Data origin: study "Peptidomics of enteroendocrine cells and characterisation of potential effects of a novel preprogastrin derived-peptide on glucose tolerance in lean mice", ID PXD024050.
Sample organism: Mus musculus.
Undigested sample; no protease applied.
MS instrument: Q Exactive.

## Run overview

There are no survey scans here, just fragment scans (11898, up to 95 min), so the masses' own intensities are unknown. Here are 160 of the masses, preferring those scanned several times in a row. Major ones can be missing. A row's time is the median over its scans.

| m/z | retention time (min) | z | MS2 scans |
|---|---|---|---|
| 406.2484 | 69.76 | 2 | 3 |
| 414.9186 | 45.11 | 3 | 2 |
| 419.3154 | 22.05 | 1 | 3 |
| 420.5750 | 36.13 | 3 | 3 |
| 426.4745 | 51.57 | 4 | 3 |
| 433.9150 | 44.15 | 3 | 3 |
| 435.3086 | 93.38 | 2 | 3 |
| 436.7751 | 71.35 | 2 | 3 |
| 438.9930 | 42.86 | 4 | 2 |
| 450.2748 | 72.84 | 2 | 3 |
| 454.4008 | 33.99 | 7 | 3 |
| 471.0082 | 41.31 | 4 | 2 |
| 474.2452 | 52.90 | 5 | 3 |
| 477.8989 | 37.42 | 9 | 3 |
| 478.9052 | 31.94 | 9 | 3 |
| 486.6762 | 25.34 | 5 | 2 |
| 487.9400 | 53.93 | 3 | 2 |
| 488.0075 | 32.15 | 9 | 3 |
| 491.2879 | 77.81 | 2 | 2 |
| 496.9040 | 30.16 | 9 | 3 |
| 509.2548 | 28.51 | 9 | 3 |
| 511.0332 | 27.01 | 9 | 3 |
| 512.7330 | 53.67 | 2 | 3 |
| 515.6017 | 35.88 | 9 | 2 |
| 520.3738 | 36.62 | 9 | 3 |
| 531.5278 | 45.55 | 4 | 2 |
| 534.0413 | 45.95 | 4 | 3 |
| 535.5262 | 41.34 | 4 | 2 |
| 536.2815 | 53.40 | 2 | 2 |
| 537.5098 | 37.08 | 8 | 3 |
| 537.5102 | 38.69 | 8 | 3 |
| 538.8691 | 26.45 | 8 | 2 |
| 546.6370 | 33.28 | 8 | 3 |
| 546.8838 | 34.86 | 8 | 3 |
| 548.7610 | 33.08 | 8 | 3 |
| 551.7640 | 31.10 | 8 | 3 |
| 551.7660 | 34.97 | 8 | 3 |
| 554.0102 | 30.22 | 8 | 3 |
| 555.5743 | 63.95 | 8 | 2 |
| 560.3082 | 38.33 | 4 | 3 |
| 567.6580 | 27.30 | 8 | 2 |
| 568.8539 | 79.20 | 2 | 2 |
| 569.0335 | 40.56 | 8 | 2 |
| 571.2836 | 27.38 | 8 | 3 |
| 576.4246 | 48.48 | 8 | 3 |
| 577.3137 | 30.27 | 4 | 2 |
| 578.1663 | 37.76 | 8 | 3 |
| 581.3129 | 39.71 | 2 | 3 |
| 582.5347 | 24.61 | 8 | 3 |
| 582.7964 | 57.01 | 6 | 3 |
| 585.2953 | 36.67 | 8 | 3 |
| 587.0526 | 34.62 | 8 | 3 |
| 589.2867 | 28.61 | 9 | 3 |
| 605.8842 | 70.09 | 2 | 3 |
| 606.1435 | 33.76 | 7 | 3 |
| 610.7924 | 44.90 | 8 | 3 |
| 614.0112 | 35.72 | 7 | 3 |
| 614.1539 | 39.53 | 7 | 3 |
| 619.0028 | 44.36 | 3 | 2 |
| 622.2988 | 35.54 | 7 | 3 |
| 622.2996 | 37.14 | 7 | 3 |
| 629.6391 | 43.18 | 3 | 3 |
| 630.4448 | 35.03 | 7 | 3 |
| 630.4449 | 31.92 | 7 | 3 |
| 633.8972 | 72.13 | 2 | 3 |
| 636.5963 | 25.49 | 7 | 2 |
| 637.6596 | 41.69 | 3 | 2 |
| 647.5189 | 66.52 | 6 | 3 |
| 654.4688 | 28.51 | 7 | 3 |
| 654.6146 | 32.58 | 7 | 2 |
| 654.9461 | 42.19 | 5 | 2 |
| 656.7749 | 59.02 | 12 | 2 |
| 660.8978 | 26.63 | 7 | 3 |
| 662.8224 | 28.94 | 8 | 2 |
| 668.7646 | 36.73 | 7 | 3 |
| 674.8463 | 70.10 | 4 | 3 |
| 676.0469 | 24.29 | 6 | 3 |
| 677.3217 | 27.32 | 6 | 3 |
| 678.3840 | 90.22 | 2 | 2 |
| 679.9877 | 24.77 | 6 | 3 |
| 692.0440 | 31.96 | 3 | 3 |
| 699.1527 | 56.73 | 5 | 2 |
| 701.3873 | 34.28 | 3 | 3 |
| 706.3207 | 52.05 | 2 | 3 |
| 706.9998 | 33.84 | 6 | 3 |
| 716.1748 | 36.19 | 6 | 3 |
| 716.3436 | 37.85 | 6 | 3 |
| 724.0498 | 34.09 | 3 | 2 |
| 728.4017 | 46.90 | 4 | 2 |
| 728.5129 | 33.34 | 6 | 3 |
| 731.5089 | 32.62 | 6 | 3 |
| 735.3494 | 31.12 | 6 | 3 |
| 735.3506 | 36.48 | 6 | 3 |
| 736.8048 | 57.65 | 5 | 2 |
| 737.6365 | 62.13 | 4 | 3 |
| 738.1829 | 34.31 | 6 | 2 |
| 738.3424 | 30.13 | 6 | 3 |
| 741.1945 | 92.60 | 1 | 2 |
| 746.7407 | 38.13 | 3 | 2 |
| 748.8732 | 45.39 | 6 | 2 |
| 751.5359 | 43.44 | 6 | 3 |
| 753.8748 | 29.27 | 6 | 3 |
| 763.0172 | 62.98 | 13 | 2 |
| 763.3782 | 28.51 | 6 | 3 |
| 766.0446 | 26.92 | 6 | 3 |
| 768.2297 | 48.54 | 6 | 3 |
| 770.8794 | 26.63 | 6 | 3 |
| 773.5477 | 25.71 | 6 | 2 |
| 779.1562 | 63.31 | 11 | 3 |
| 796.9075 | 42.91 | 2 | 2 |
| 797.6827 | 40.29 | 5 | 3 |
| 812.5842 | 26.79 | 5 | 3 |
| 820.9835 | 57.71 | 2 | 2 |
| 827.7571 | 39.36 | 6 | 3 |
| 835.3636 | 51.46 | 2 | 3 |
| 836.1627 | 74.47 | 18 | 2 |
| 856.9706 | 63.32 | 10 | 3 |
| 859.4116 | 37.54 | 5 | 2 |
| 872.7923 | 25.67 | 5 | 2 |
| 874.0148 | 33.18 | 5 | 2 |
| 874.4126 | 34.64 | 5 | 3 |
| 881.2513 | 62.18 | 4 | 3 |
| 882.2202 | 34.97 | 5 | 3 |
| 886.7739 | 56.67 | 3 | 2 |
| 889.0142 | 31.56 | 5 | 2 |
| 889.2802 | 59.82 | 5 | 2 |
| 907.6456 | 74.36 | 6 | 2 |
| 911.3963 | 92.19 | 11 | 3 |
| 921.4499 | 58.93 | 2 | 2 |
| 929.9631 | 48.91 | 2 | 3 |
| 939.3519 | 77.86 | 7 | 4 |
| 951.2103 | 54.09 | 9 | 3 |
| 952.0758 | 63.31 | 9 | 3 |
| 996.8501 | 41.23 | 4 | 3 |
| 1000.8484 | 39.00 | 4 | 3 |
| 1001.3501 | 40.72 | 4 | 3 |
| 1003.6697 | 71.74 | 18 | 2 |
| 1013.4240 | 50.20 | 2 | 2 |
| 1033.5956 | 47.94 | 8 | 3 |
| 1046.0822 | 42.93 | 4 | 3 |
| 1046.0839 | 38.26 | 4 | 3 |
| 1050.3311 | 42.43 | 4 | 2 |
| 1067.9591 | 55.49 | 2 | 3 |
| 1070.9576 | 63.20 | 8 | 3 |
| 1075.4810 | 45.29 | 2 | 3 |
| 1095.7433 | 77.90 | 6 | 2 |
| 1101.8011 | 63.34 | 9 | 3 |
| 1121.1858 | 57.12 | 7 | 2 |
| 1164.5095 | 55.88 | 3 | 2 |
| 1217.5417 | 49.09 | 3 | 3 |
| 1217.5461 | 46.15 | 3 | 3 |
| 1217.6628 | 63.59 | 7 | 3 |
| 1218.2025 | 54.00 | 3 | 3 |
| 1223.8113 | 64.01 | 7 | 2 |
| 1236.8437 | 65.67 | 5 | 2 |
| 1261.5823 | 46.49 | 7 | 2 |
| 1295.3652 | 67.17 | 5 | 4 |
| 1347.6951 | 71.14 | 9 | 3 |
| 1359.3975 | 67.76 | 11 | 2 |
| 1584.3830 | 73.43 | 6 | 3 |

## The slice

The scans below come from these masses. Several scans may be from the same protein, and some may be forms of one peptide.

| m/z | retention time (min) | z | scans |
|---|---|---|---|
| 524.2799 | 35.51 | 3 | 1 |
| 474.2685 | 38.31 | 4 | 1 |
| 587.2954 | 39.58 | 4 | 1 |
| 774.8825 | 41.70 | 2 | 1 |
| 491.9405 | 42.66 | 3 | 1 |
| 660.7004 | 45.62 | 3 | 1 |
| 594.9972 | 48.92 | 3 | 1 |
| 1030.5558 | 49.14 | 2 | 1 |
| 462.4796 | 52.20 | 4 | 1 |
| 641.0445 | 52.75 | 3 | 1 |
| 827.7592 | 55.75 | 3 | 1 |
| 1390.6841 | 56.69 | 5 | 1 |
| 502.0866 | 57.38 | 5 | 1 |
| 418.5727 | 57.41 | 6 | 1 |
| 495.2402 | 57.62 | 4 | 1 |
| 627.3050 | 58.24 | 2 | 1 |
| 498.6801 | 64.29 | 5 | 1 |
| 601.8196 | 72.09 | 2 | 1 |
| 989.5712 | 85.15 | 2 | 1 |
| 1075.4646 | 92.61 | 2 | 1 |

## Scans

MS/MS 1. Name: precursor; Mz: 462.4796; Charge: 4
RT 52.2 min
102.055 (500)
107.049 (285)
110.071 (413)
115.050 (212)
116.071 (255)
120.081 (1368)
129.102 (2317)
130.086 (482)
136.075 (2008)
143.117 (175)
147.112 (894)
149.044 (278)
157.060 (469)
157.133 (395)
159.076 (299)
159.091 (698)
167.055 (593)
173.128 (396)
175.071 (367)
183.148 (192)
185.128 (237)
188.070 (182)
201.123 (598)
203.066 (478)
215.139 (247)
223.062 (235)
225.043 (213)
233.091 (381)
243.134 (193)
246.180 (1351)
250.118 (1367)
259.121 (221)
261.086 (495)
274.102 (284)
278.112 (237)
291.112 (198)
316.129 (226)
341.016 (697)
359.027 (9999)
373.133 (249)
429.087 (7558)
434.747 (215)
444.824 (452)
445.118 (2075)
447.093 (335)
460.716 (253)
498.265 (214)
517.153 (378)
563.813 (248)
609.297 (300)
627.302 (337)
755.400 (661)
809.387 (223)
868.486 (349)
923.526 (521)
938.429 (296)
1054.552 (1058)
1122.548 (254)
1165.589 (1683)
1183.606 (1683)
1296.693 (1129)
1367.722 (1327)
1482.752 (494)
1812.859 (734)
Interpretation: NYSDAIEWLKEHDVK (firm, 99%)
Fragment assignments: 129.102 y1-H2O | 136.075 imm. Y | 1165.589 y9-H2O | 1183.606 y9 | 250.118 a2 | 246.180 y2 | 1367.722 y11 | 1296.693 y10 | 147.112 y1 | 159.091 imm. W | 755.400 y6 | 102.055 imm. E | 261.086 b2-NH3 | 1482.752 y12 | 130.086 y1-NH3 | 110.071 imm. H | 868.486 y7 | 627.302 y5 | 609.297 y5-H2O | 274.102 int(SDA) | 278.112 b2 | 434.747 y7++ | 498.265 y4

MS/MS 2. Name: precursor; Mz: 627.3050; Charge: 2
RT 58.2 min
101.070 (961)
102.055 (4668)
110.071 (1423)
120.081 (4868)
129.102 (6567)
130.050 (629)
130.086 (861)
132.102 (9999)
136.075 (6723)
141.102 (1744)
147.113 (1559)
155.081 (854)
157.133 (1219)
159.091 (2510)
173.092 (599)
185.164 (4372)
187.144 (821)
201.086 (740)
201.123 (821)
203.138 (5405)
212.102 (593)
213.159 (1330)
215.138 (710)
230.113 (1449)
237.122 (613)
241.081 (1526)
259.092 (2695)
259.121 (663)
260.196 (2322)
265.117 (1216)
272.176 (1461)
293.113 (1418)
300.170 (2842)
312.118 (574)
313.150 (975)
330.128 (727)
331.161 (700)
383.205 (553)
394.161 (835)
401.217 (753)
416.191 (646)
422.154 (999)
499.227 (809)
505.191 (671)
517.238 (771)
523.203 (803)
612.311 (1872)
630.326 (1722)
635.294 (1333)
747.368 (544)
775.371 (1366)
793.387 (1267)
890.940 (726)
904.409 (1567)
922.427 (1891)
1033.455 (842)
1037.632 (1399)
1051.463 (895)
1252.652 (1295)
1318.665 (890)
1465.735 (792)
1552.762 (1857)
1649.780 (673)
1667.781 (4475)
Interpretation: IWTQTYEEAL (firm, 99%)
Fragment assignments: 132.102 y1 | 136.075 imm. Y | 203.138 y2 | 102.055 imm. E | 300.170 b2 | 159.091 imm. W | 922.427 b7 | 612.311 b5-H2O | 630.326 b5 | 904.409 b7-H2O | 272.176 a2 | 775.371 b6-H2O | 793.387 b6 | 422.154 int(YEE) | 313.150 int(TQT-H2O) | 101.070 imm. Q | 1051.463 b8 | 1033.455 b8-H2O | 394.161 int(TYE) | 523.203 int(TYEE) | 517.238 int(WTQT) | 401.217 b3 | 330.128 int(EEA) | 331.161 int(TQT) | 416.191 int(WTQ) | 312.118 int(EEA-H2O) | 383.205 b3-H2O

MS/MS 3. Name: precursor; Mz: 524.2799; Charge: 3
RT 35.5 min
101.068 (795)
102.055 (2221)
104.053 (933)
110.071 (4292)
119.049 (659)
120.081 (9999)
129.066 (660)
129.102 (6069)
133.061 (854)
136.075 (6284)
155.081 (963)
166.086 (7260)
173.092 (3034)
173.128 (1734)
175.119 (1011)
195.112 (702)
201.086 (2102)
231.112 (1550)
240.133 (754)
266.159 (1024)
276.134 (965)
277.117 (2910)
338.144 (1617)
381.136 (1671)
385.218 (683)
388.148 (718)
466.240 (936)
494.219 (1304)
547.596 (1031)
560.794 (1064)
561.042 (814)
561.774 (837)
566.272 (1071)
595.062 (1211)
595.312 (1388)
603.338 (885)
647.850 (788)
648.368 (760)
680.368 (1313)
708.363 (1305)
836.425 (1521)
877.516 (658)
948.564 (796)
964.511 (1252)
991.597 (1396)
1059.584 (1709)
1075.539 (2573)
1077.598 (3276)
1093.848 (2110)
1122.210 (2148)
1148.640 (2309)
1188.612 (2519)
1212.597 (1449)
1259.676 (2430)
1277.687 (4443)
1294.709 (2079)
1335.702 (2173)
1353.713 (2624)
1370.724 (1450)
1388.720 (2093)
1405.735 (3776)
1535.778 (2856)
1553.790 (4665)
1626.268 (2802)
Interpretation: AEHKEIQKLAEQF (firm, 99%)
Fragment assignments: 120.081 imm. F | 166.086 y1 | 1277.687 b11 | 110.071 imm. H | 1405.735 b12 | 1077.598 b9 | 173.092 a2 | 277.117 y2-NH3 | 1353.713 y11-NH3 | 1259.676 b11-H2O | 1148.640 b10 | 102.055 imm. E | 201.086 b2 | 1388.720 b12-NH3 | 1059.584 b9-H2O | 338.144 b3 | 836.425 b7 | 1370.724 y11 | 680.368 a6 | 708.363 b6 | 494.219 y4 | 964.511 b8 | 266.159 int(HK) | 276.134 y2-H2O | 466.240 b4

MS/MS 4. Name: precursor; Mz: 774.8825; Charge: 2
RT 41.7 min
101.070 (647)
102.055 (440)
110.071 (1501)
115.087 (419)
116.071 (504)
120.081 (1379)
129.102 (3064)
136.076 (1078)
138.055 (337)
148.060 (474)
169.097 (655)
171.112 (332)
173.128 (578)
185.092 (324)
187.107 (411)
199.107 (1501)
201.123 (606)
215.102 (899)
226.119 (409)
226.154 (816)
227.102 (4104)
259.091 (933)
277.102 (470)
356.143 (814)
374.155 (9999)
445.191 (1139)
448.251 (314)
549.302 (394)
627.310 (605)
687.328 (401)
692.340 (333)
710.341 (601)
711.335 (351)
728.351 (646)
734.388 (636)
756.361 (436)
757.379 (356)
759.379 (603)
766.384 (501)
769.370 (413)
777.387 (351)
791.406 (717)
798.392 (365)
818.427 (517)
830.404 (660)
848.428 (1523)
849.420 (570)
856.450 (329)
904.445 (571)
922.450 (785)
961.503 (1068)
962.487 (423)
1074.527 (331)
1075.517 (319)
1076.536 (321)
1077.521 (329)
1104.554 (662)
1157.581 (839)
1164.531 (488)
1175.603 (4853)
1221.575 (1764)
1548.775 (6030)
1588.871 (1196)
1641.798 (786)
Interpretation: VDIGGGQTKTFAPEE (firm, 99%)
Fragment assignments: 374.155 y3 | 1175.603 b12 | 227.102 int(PE) | 1221.575 y12 | 199.107 int(PE-CO) | 120.081 imm. F | 445.191 y4 | 259.091 y2-H2O | 215.102 b2 | 1157.581 b12-H2O | 356.143 y3-H2O | 922.450 y8 | 1104.554 b11 | 169.097 int(AP) | 101.070 imm. Q | 728.351 b8 | 627.310 b7 | 710.341 b8-H2O | 904.445 y8-H2O | 148.060 y1 | 277.102 y2 | 102.055 imm. E | 187.107 a2 | 711.335 b8-NH3 | 692.340 b14-H2O++ | 171.112 int(IG) | 856.450 b9 | 448.251 int(KTFA)

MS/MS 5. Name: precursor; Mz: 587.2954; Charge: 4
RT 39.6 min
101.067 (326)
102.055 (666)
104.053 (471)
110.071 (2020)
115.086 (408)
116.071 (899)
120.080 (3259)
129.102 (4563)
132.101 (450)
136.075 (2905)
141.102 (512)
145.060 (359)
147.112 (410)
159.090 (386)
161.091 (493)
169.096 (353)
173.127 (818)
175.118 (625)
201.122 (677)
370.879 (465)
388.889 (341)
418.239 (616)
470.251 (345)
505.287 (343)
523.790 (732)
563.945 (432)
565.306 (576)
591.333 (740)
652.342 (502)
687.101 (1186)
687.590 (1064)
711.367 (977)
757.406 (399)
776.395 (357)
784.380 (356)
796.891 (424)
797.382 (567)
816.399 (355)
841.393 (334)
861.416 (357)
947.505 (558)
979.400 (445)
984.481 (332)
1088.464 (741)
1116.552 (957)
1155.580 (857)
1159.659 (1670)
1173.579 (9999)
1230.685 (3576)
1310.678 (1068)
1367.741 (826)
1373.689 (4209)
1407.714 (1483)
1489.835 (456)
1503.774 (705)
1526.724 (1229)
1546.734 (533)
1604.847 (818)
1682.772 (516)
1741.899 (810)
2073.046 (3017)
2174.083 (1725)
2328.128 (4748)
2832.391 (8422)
Interpretation: DGTSDRPYSHALVAGIDRYPR (good, 90%)
Fragment assignments: 1173.579 prec++ | 1230.685 y11 | 2073.046 y18 | 136.075 imm. Y | 110.071 imm. H | 2174.083 y19 | 1159.659 y10 | 1367.741 y12 | 591.333 y4 | 523.790 y9++ | 175.118 y1 | 947.505 y8 | 979.400 b9 | 145.060 a2

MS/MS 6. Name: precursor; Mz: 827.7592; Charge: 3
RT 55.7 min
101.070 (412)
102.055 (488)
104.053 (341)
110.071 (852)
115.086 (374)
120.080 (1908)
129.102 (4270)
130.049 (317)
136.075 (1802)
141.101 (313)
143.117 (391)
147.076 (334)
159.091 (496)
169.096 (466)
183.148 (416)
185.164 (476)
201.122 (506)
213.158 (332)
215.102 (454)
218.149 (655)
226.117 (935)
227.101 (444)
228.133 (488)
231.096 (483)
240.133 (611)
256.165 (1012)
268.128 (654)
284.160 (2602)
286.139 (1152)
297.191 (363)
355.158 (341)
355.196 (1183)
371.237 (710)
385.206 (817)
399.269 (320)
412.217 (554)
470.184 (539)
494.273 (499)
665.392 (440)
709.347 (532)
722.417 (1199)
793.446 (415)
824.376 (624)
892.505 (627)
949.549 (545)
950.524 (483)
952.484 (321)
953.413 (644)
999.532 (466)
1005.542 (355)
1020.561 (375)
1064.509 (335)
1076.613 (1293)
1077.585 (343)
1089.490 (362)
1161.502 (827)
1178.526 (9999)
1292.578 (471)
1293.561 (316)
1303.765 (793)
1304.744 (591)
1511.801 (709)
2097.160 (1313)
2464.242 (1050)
Interpretation: [Acetyl]-AGLAGPAKPSLALNPQEDSQFEKA (good, 90%)
Fragment assignments: 1178.526 y10 | 284.160 b3 | 120.080 imm. F | 1076.613 b12 | 355.196 b4 | 256.165 a3 | 226.117 int(PQ) | 1161.502 y10-NH3 | 1511.801 b16-NH3 | 218.149 y2 | 953.413 y8 | 824.376 y7 | 412.217 b5 | 470.184 int(PQED) | 709.347 y6 | 201.122 y2-NH3 | 102.055 imm. E | 228.133 int(LN) | 1292.578 y11 | 169.096 int(PA) | 101.070 imm. Q | 297.191 int(PAK) | 355.158 int(PQE) | 141.101 int(PA-CO)

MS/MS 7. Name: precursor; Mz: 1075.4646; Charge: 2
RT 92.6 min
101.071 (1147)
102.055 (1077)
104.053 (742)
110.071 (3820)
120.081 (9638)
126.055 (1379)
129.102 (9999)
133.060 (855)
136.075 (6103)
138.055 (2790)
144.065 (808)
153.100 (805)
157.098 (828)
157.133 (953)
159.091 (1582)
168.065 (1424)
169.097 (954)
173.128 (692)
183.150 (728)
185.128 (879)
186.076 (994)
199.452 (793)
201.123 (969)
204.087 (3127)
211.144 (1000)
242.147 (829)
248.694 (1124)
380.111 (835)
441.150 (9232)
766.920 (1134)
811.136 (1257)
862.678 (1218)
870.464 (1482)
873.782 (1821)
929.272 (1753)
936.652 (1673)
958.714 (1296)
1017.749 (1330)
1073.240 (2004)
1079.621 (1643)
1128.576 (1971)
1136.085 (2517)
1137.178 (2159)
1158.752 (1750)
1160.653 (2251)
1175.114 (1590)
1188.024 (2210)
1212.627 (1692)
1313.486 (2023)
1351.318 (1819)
Interpretation: unassigned

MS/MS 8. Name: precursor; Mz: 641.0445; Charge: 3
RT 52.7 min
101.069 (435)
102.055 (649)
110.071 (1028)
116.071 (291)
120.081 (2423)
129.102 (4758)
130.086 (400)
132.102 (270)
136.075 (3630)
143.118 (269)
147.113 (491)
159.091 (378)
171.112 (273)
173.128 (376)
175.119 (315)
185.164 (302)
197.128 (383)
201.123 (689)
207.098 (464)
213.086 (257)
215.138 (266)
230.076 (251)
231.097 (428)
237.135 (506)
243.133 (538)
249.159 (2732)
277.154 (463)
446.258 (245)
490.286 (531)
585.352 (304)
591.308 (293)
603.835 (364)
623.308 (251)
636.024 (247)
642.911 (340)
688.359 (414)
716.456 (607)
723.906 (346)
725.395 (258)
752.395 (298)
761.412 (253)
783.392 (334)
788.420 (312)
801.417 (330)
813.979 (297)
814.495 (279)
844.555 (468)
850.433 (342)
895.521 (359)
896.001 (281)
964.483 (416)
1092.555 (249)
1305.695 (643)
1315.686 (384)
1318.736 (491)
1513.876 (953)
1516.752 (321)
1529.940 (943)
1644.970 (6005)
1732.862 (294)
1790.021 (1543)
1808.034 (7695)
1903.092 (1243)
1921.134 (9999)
Interpretation: LYDNMKKALKLLKTEL (firm, 99%)
Fragment assignments: 1808.034 y15 | 1644.970 y14 | 136.075 imm. Y | 249.159 a2 | 1790.021 b15 | 1529.940 y13 | 102.055 imm. E | 716.456 y6 | 243.133 y2-H2O | 490.286 y4 | 237.135 y4-NH3++ | 844.555 y7 | 277.154 b2 | 231.097 int(TE) | 964.483 b8 | 895.521 b15++ | 813.979 y14-H2O++ | 896.001 y15-NH3++ | 132.102 y1 | 213.086 int(TE-H2O) | 230.076 int(DN)

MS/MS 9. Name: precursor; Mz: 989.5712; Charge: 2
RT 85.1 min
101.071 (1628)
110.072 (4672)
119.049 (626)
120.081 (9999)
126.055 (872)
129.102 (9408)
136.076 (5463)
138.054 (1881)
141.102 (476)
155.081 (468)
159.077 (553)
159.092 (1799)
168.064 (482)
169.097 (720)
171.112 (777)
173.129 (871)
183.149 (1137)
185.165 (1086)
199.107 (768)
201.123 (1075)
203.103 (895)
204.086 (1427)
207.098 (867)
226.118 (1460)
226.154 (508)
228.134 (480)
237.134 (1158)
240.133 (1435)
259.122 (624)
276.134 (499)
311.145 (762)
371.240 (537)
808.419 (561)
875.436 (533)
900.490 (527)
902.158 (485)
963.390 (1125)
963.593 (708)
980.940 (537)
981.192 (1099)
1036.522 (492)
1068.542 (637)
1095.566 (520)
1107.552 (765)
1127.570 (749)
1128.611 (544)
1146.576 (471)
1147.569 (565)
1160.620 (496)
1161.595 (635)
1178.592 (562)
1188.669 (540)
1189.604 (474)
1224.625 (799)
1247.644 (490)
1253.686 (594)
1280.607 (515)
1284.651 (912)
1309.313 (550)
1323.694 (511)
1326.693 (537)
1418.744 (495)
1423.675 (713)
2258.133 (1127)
Interpretation: not identified

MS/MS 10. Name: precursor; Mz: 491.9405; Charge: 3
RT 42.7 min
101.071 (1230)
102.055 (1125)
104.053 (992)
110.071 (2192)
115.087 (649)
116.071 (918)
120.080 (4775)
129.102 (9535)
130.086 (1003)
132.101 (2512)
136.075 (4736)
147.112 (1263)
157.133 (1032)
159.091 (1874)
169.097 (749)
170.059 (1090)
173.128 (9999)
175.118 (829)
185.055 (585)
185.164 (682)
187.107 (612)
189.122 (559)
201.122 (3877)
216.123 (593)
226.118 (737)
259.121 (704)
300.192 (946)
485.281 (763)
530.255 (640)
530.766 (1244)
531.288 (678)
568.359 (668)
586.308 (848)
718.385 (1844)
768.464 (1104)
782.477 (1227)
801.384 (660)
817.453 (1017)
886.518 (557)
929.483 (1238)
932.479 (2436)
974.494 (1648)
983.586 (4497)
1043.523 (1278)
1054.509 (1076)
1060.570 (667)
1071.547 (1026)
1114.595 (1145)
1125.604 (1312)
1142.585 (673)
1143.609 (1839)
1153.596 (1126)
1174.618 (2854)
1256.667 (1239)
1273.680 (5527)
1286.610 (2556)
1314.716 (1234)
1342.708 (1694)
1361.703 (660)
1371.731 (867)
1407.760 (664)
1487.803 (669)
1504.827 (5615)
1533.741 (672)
Interpretation: TVVNKDVFRDPAL (firm, 99%)
Fragment assignments: 173.128 a2 | 1273.680 y11 | 120.080 imm. F | 201.122 b2 | 1174.618 b10 | 132.101 y1 | 932.479 y8 | 718.385 y6 | 1342.708 b12 | 1256.667 y11-NH3 | 1314.716 a12 | 817.453 y7 | 300.192 b3 | 1060.570 y9

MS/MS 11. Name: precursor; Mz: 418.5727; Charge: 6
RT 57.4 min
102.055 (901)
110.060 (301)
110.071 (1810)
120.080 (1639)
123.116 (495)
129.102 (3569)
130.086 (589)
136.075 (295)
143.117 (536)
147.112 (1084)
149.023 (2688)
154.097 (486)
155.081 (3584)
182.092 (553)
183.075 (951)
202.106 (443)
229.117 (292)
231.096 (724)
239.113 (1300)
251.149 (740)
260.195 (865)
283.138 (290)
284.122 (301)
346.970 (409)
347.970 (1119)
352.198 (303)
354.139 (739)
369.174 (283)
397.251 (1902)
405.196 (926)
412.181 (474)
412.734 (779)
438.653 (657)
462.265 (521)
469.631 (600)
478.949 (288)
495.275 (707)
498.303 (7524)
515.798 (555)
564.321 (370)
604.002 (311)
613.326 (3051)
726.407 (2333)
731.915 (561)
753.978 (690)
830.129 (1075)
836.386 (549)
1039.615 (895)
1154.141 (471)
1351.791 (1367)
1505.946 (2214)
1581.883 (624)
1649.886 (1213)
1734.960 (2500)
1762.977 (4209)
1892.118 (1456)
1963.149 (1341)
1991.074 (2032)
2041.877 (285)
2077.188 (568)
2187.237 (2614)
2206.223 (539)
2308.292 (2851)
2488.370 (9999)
Interpretation: QATENAKEEVKRILGLLDTHLK (firm, 99%)
Fragment assignments: 498.303 y4 | 1762.977 b16-H2O | 129.102 y1-H2O | 613.326 y5 | 726.407 y6 | 1505.946 y13 | 1991.074 b18-H2O | 397.251 y3 | 110.071 imm. H | 1892.118 y16 | 1963.149 y17 | 239.113 int(TH) | 1649.886 b15-H2O | 147.112 y1 | 183.075 b2-NH3 | 102.055 imm. E | 260.195 y2 | 251.149 int(HL) | 354.139 int(DTH) | 231.096 int(TE) | 469.631 y12+++ | 130.086 y1-NH3 | 2077.188 y18 | 182.092 b2-H2O | 2206.223 y19 | 412.181 b4-H2O | 1154.141 y20++ | 352.198 int(THL) | 284.122 b3-NH3 | 229.117 int(EV) | 283.138 b3-H2O

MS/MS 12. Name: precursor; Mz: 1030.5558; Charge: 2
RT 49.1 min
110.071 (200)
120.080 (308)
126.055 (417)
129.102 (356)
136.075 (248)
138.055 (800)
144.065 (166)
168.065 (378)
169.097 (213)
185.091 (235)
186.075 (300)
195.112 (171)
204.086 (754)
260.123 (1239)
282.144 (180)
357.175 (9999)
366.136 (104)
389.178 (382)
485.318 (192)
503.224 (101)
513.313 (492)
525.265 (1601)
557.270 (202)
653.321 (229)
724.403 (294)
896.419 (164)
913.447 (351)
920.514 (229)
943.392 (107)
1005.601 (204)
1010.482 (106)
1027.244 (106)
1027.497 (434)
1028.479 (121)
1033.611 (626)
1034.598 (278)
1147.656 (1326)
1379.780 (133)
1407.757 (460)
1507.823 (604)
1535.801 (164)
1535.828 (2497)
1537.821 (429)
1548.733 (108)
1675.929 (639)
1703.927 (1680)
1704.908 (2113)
Interpretation: SVRAVPNPVINPYQPAPPSG (good, 90%)
Fragment assignments: 357.175 y4 | 1535.828 b14 | 1703.927 b16 | 525.265 y6 | 1147.656 b11 | 260.123 y3 | 1675.929 a16 | 1033.611 b10 | 1507.823 a14 | 513.313 b5 | 1407.757 b13 | 1027.497 y10 | 389.178 int(PYQ) | 913.447 y9 | 724.403 b7 | 136.075 imm. Y | 185.091 int(PS) | 920.514 b9 | 653.321 y7 | 169.097 b2-H2O | 557.270 int(PYQPA) | 485.318 a5 | 282.144 int(PPS) | 195.112 int(PP) | 896.419 y9-NH3 | 1379.780 a13 | 503.224 int(NPYQ)

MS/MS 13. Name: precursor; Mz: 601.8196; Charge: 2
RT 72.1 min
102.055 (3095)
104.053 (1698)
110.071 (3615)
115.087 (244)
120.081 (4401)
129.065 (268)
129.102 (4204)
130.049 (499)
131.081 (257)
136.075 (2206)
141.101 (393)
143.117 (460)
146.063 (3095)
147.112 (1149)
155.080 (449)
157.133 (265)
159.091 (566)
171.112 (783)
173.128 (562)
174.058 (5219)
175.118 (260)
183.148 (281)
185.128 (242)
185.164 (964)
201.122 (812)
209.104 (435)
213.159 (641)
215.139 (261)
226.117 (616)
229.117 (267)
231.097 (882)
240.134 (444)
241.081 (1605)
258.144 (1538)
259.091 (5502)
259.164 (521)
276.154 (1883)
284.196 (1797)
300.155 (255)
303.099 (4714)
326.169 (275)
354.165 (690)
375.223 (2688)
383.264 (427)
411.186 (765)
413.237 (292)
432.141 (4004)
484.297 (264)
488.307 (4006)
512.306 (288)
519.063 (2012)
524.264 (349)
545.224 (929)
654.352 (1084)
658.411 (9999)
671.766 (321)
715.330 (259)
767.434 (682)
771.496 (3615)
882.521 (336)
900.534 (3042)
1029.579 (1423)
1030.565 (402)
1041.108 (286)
Interpretation: [Acetyl]-MEEIGILVEK (firm, 99%)
Fragment assignments: 658.411 y6 | 259.091 int(EE) | 174.058 b1 | 303.099 b2 | 129.102 y1-H2O | 488.307 y4 | 432.141 b3 | 771.496 y7 | 102.055 imm. E | 146.063 a1 | 900.534 y8 | 375.223 y3 | 276.154 y2 | 284.196 int(IGI) | 104.053 imm. M | 241.081 int(EE-H2O) | 258.144 y2-H2O | 1029.579 y9 | 147.112 y1 | 185.164 int(LV-CO) | 545.224 b4 | 231.097 int(EE-CO) | 201.122 int(VE-CO) | 171.112 int(IG) | 213.159 int(LV) | 143.117 int(IG-CO) | 383.264 int(GILV) | 882.521 y8-H2O | 413.237 int(EIGI) | 229.117 int(VE) | 715.330 b6 | 300.155 int(EIG)

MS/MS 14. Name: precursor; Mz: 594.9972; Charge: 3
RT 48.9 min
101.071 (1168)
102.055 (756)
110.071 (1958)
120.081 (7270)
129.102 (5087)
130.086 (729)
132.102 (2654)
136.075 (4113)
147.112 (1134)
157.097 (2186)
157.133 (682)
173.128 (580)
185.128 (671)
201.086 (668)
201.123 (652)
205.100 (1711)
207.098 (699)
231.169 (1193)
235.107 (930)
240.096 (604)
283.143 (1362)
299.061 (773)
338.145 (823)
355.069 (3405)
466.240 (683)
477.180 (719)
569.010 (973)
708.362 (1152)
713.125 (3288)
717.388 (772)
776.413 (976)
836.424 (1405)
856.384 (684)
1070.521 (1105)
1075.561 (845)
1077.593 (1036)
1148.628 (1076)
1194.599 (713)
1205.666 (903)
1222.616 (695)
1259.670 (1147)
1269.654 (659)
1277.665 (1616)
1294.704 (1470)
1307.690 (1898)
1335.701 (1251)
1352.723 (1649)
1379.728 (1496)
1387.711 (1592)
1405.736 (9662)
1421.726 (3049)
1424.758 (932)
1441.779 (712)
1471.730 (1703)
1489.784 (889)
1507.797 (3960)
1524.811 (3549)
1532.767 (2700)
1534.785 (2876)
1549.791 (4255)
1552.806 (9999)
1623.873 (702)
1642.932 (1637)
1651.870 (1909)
Against scan 3, the neutral mass is about 212.15 Da heavier. Recurring here: that scan's b2, b3, b4, b6, b7, b9, b10 and b12.
Interpretation: AEHKEIQKLAEQFVL (firm, 99%)
Fragment assignments: 1552.806 b13 | 1405.736 b12 | 120.081 imm. F | 1524.811 a13 | 1534.785 b13-H2O | 132.102 y1 | 110.071 imm. H | 1651.870 b14 | 836.424 b7 | 231.169 y2 | 101.071 imm. Q | 708.362 b6 | 1259.670 b11-H2O | 1148.628 b10 | 1077.593 b9 | 338.145 b3 | 102.055 imm. E | 1623.873 a14 | 466.240 b4 | 157.133 int(LA-CO) | 185.128 int(LA) | 201.086 b2

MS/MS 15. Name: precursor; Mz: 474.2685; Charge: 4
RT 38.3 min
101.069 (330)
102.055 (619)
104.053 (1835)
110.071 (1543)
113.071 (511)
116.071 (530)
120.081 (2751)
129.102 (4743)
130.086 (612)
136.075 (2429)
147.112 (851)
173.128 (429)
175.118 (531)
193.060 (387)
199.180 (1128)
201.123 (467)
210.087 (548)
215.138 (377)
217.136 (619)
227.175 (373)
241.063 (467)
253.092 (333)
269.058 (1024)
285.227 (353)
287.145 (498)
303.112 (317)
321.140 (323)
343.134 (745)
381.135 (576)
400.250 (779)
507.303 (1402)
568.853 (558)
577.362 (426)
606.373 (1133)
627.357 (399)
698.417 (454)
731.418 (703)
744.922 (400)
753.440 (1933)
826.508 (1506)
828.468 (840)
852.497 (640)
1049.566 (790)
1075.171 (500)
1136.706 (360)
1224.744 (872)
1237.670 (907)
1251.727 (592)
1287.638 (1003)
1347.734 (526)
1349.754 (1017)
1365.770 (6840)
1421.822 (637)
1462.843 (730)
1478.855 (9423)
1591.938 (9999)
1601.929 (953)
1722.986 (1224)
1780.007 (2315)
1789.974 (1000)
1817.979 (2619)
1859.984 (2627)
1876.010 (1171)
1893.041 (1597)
Interpretation: NGMLLNDRKVFVGRFK (firm, 99%)
Fragment assignments: 1591.938 y13 | 1478.855 y12 | 1365.770 y11 | 129.102 y1-H2O | 120.081 imm. F | 1780.007 y15 | 753.440 y6 | 104.053 imm. M | 507.303 y4 | 1722.986 y14 | 606.373 y5 | 199.180 int(LL-CO) | 147.112 y1 | 731.418 y12-NH3++ | 130.086 y1-NH3 | 1251.727 y10 | 568.853 y9++ | 227.175 int(LL) | 1136.706 y9 | 303.112 b3

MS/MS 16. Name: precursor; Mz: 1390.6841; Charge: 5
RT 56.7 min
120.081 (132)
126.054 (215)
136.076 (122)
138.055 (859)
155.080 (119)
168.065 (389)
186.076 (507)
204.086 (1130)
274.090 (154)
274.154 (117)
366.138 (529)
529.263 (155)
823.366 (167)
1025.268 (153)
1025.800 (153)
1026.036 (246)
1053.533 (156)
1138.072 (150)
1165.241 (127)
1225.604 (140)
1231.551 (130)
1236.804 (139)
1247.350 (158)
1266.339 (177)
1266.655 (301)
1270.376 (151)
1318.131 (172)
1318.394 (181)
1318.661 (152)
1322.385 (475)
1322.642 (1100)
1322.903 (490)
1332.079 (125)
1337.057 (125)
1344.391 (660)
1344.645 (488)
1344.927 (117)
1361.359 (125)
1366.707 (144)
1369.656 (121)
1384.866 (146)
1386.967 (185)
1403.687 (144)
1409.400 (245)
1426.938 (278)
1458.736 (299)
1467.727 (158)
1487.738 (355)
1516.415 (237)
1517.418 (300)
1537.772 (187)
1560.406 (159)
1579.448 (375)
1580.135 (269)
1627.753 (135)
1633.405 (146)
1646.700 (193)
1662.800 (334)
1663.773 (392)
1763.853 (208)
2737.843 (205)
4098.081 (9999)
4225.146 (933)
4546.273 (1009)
Interpretation: unidentified

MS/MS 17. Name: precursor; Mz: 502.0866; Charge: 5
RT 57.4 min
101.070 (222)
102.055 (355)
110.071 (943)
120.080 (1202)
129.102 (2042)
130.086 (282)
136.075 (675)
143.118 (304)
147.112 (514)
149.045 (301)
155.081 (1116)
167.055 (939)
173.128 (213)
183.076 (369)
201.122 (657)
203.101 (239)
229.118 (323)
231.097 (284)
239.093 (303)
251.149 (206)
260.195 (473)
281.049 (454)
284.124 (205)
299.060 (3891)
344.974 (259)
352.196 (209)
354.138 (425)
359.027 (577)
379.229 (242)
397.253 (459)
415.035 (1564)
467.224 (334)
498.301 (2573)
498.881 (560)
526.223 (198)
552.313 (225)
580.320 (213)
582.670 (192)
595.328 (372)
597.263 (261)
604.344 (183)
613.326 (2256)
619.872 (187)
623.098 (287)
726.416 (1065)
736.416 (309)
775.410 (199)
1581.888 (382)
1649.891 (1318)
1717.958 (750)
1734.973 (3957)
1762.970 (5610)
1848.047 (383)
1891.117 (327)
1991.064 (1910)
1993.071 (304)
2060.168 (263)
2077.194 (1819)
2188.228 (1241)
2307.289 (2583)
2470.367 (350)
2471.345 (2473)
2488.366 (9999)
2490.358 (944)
The same neutral mass as scan 11, in a different charge state and at about the same time. Shared peaks include that scan's y1, y2, y3, y4, y5, y6 and y18.
Interpretation: QATENAKEEVKRILGLLDTHLK (good, 90%)
Fragment assignments: 1762.970 b16-H2O | 2307.289 y20 | 498.301 y4 | 613.326 y5 | 129.102 y1-H2O | 1991.064 b18-H2O | 2077.194 y18 | 1649.891 b15-H2O | 2188.228 y19-H2O | 726.416 y6 | 110.071 imm. H | 147.112 y1 | 260.195 y2 | 397.253 y3 | 354.138 int(DTH) | 183.076 b2-NH3 | 102.055 imm. E | 467.224 int(LDTH) | 130.086 y1-NH3 | 2060.168 y18-NH3 | 597.263 b6-H2O | 101.070 a1 | 352.196 int(THL) | 284.124 b3-NH3 | 526.223 b5-H2O

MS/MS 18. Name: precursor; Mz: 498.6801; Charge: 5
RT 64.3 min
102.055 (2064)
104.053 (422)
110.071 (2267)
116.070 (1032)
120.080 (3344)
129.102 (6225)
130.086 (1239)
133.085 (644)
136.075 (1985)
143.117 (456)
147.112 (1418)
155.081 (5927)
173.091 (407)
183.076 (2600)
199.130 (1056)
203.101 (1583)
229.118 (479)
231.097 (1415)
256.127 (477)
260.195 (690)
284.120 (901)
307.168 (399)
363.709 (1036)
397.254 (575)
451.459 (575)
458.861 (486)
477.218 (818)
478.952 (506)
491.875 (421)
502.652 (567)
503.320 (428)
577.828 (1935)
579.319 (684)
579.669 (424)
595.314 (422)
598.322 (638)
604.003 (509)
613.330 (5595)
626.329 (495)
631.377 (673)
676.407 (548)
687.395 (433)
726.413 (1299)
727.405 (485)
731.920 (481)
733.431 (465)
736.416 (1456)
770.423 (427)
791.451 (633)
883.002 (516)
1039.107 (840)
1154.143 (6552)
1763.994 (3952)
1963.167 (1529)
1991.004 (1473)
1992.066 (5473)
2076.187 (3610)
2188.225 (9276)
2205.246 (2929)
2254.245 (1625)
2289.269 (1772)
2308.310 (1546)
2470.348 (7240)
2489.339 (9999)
Relative to scan 11, the neutral mass is about 17.03 Da lighter. The peaks in common include scan 11's y1, y2, y3, y5, y6, y17 and y20++.
Interpretation: [Gln->pyro-Glu]-QATENAKEEVKRILGLLDTHLK (firm, 99%)
Fragment assignments: 2188.225 y19-H2O | 1154.143 y20++ | 129.102 y1-H2O | 155.081 a2 | 613.330 y5 | 1992.066 b18 | 183.076 b2 | 110.071 imm. H | 102.055 imm. E | 2289.269 y20-H2O | 203.101 int(TE-CO) | 1963.167 y17 | 147.112 y1 | 231.097 int(TE) | 726.413 y6 | 130.086 y1-NH3 | 199.130 y3++ | 363.709 y6++ | 284.120 b3 | 1039.107 y18++ | 260.195 y2 | 631.377 y16+++ | 397.254 y3 | 502.652 y13+++ | 229.118 int(EV) | 256.127 a3 | 595.314 y5-H2O | 173.091 int(AT) | 307.168 y5++

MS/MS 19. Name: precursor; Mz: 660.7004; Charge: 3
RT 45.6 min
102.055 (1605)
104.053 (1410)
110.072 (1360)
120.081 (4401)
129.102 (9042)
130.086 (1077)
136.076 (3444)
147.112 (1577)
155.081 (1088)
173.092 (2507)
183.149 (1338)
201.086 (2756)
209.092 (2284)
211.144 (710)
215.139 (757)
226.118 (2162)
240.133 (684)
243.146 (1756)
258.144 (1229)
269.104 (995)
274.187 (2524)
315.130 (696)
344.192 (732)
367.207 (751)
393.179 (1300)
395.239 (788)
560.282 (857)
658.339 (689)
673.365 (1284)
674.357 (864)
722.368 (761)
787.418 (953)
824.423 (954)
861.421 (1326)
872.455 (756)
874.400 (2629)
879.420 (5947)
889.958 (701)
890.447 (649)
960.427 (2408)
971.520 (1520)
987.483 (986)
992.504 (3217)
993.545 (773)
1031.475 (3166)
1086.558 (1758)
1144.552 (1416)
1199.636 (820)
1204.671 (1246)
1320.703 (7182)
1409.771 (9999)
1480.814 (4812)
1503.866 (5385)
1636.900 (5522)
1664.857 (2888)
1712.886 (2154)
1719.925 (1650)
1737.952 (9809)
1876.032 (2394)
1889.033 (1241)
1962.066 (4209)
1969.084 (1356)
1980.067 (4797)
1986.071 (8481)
Interpretation: NKTGVAPIIDVVRSGYYK (firm, 99%)
Fragment assignments: 1409.771 y12 | 1737.952 y16 | 129.102 y1-H2O | 1636.900 y15 | 1480.814 y13 | 136.076 imm. Y | 226.118 b2-NH3 | 1086.558 y9 | 243.146 b2 | 1719.925 y16-H2O | 147.112 y1 | 971.520 y8 | 258.144 int(TGV) | 130.086 y1-NH3 | 1199.636 y10 | 872.455 y7 | 344.192 b3 | 240.133 int(TGV-H2O)

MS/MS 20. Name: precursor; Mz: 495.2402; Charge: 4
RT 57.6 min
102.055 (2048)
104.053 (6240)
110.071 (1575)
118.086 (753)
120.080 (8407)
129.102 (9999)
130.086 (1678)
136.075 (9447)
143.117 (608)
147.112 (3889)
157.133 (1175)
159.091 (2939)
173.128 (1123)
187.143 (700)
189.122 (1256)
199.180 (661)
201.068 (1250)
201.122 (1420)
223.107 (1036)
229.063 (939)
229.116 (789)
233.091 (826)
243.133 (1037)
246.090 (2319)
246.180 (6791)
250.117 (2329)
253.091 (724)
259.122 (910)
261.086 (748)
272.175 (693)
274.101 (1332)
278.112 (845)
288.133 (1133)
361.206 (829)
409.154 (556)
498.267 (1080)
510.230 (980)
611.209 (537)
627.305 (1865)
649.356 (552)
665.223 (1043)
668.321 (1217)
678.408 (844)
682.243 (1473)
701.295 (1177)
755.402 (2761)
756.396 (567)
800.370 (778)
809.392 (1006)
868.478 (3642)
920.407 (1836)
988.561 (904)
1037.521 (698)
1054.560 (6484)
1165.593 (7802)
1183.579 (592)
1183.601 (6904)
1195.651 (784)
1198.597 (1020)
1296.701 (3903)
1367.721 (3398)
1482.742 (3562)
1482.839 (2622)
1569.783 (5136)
Compared with scan 1, the neutral mass is about 131.04 Da heavier. Shared peaks include scan 1's y4, y5, y6, y7, y9, y10, y11 and y12. Moved by the same mass: scan 1's b2 to 409.154 (b3 here).
Interpretation: MNYSDAIEWLKEHDVK (firm, 99%)
Fragment assignments: 129.102 y1-H2O | 136.075 imm. Y | 1165.593 y9-H2O | 1183.601 y9 | 246.180 y2 | 1054.560 y8 | 104.053 imm. M | 1569.783 y13 | 1296.701 y10 | 147.112 y1 | 868.478 y7 | 1482.742 y12 | 1367.721 y11 | 159.091 imm. W | 755.402 y6 | 250.117 int(NY-CO) | 246.090 b2 | 102.055 imm. E | 627.305 y5 | 130.086 y1-NH3 | 110.071 imm. H | 682.243 b6 | 274.101 int(SDA) | 498.267 y4 | 665.223 b6-NH3 | 243.133 int(IE) | 510.230 int(KEHD) | 229.063 b2-NH3 | 278.112 int(NY) | 361.206 y3 | 800.370 b13-H2O++ | 253.091 int(HD) | 1037.521 y8-NH3 | 409.154 b3 | 611.209 b5

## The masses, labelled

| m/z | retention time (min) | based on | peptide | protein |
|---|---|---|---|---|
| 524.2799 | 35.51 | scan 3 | AEHKEIQKLAEQF | Agr2 |
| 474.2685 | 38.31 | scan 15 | NGMLLNDRKVFVGRFK | Pabpc1 |
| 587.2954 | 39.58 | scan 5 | DGTSDRPYSHALVAGIDRYPR | Rpl27 |
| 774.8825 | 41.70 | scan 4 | VDIGGGQTKTFAPEE | Hspa5 |
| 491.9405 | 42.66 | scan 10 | TVVNKDVFRDPAL | Rpl27 |
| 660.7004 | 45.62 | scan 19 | NKTGVAPIIDVVRSGYYK | Rpl27a |
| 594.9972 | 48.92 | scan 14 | AEHKEIQKLAEQFVL | Agr2 |
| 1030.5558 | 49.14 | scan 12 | SVRAVPNPVINPYQPAPPSG | Pabpc1 |
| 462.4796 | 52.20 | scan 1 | NYSDAIEWLKEHDVK | Nars1 |
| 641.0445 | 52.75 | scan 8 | LYDNMKKALKLLKTEL | Agr2 |
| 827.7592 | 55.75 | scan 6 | [Acetyl]-AGLAGPAKPSLALNPQEDSQFEKA | Nifk |
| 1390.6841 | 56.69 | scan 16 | unlabelled | - |
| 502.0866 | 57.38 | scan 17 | QATENAKEEVKRILGLLDTHLK | Eef1g |
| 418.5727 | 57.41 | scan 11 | QATENAKEEVKRILGLLDTHLK | Eef1g |
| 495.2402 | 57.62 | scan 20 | MNYSDAIEWLKEHDVK | Nars1 |
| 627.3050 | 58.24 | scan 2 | IWTQTYEEAL | Agr2 |
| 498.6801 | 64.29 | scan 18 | [Gln->pyro-Glu]-QATENAKEEVKRILGLLDTHLK | Eef1g |
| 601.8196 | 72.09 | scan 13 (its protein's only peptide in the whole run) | [Acetyl]-MEEIGILVEK | Psmc4 (rests on one peptide) |
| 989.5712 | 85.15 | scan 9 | unlabelled | - |
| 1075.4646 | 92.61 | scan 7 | unlabelled | - |

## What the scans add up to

- Scans 1 and 20: 2 peptides of Asparagine--tRNA ligase, cytoplasmic (Nars1, Q8BP47). These scans cover residues 402-417 of its 559 residues.
- Scans 2, 3, 8 and 14: 4 peptides of Anterior gradient protein 2 homolog (Agr2, O88312). These scans cover residues 53-62, 92-106 and 160-175 of its 175 residues.
- Scans 5 and 10: 2 peptides of Large ribosomal subunit protein eL27 (Rpl27, P61358). These scans cover residues 31-51 and 94-106 of its 136 residues.
- Scans 12 and 15: 2 peptides of Polyadenylate-binding protein 1 (Pabpc1, P29341). These scans cover residues 159-174 and 388-407 of its 636 residues.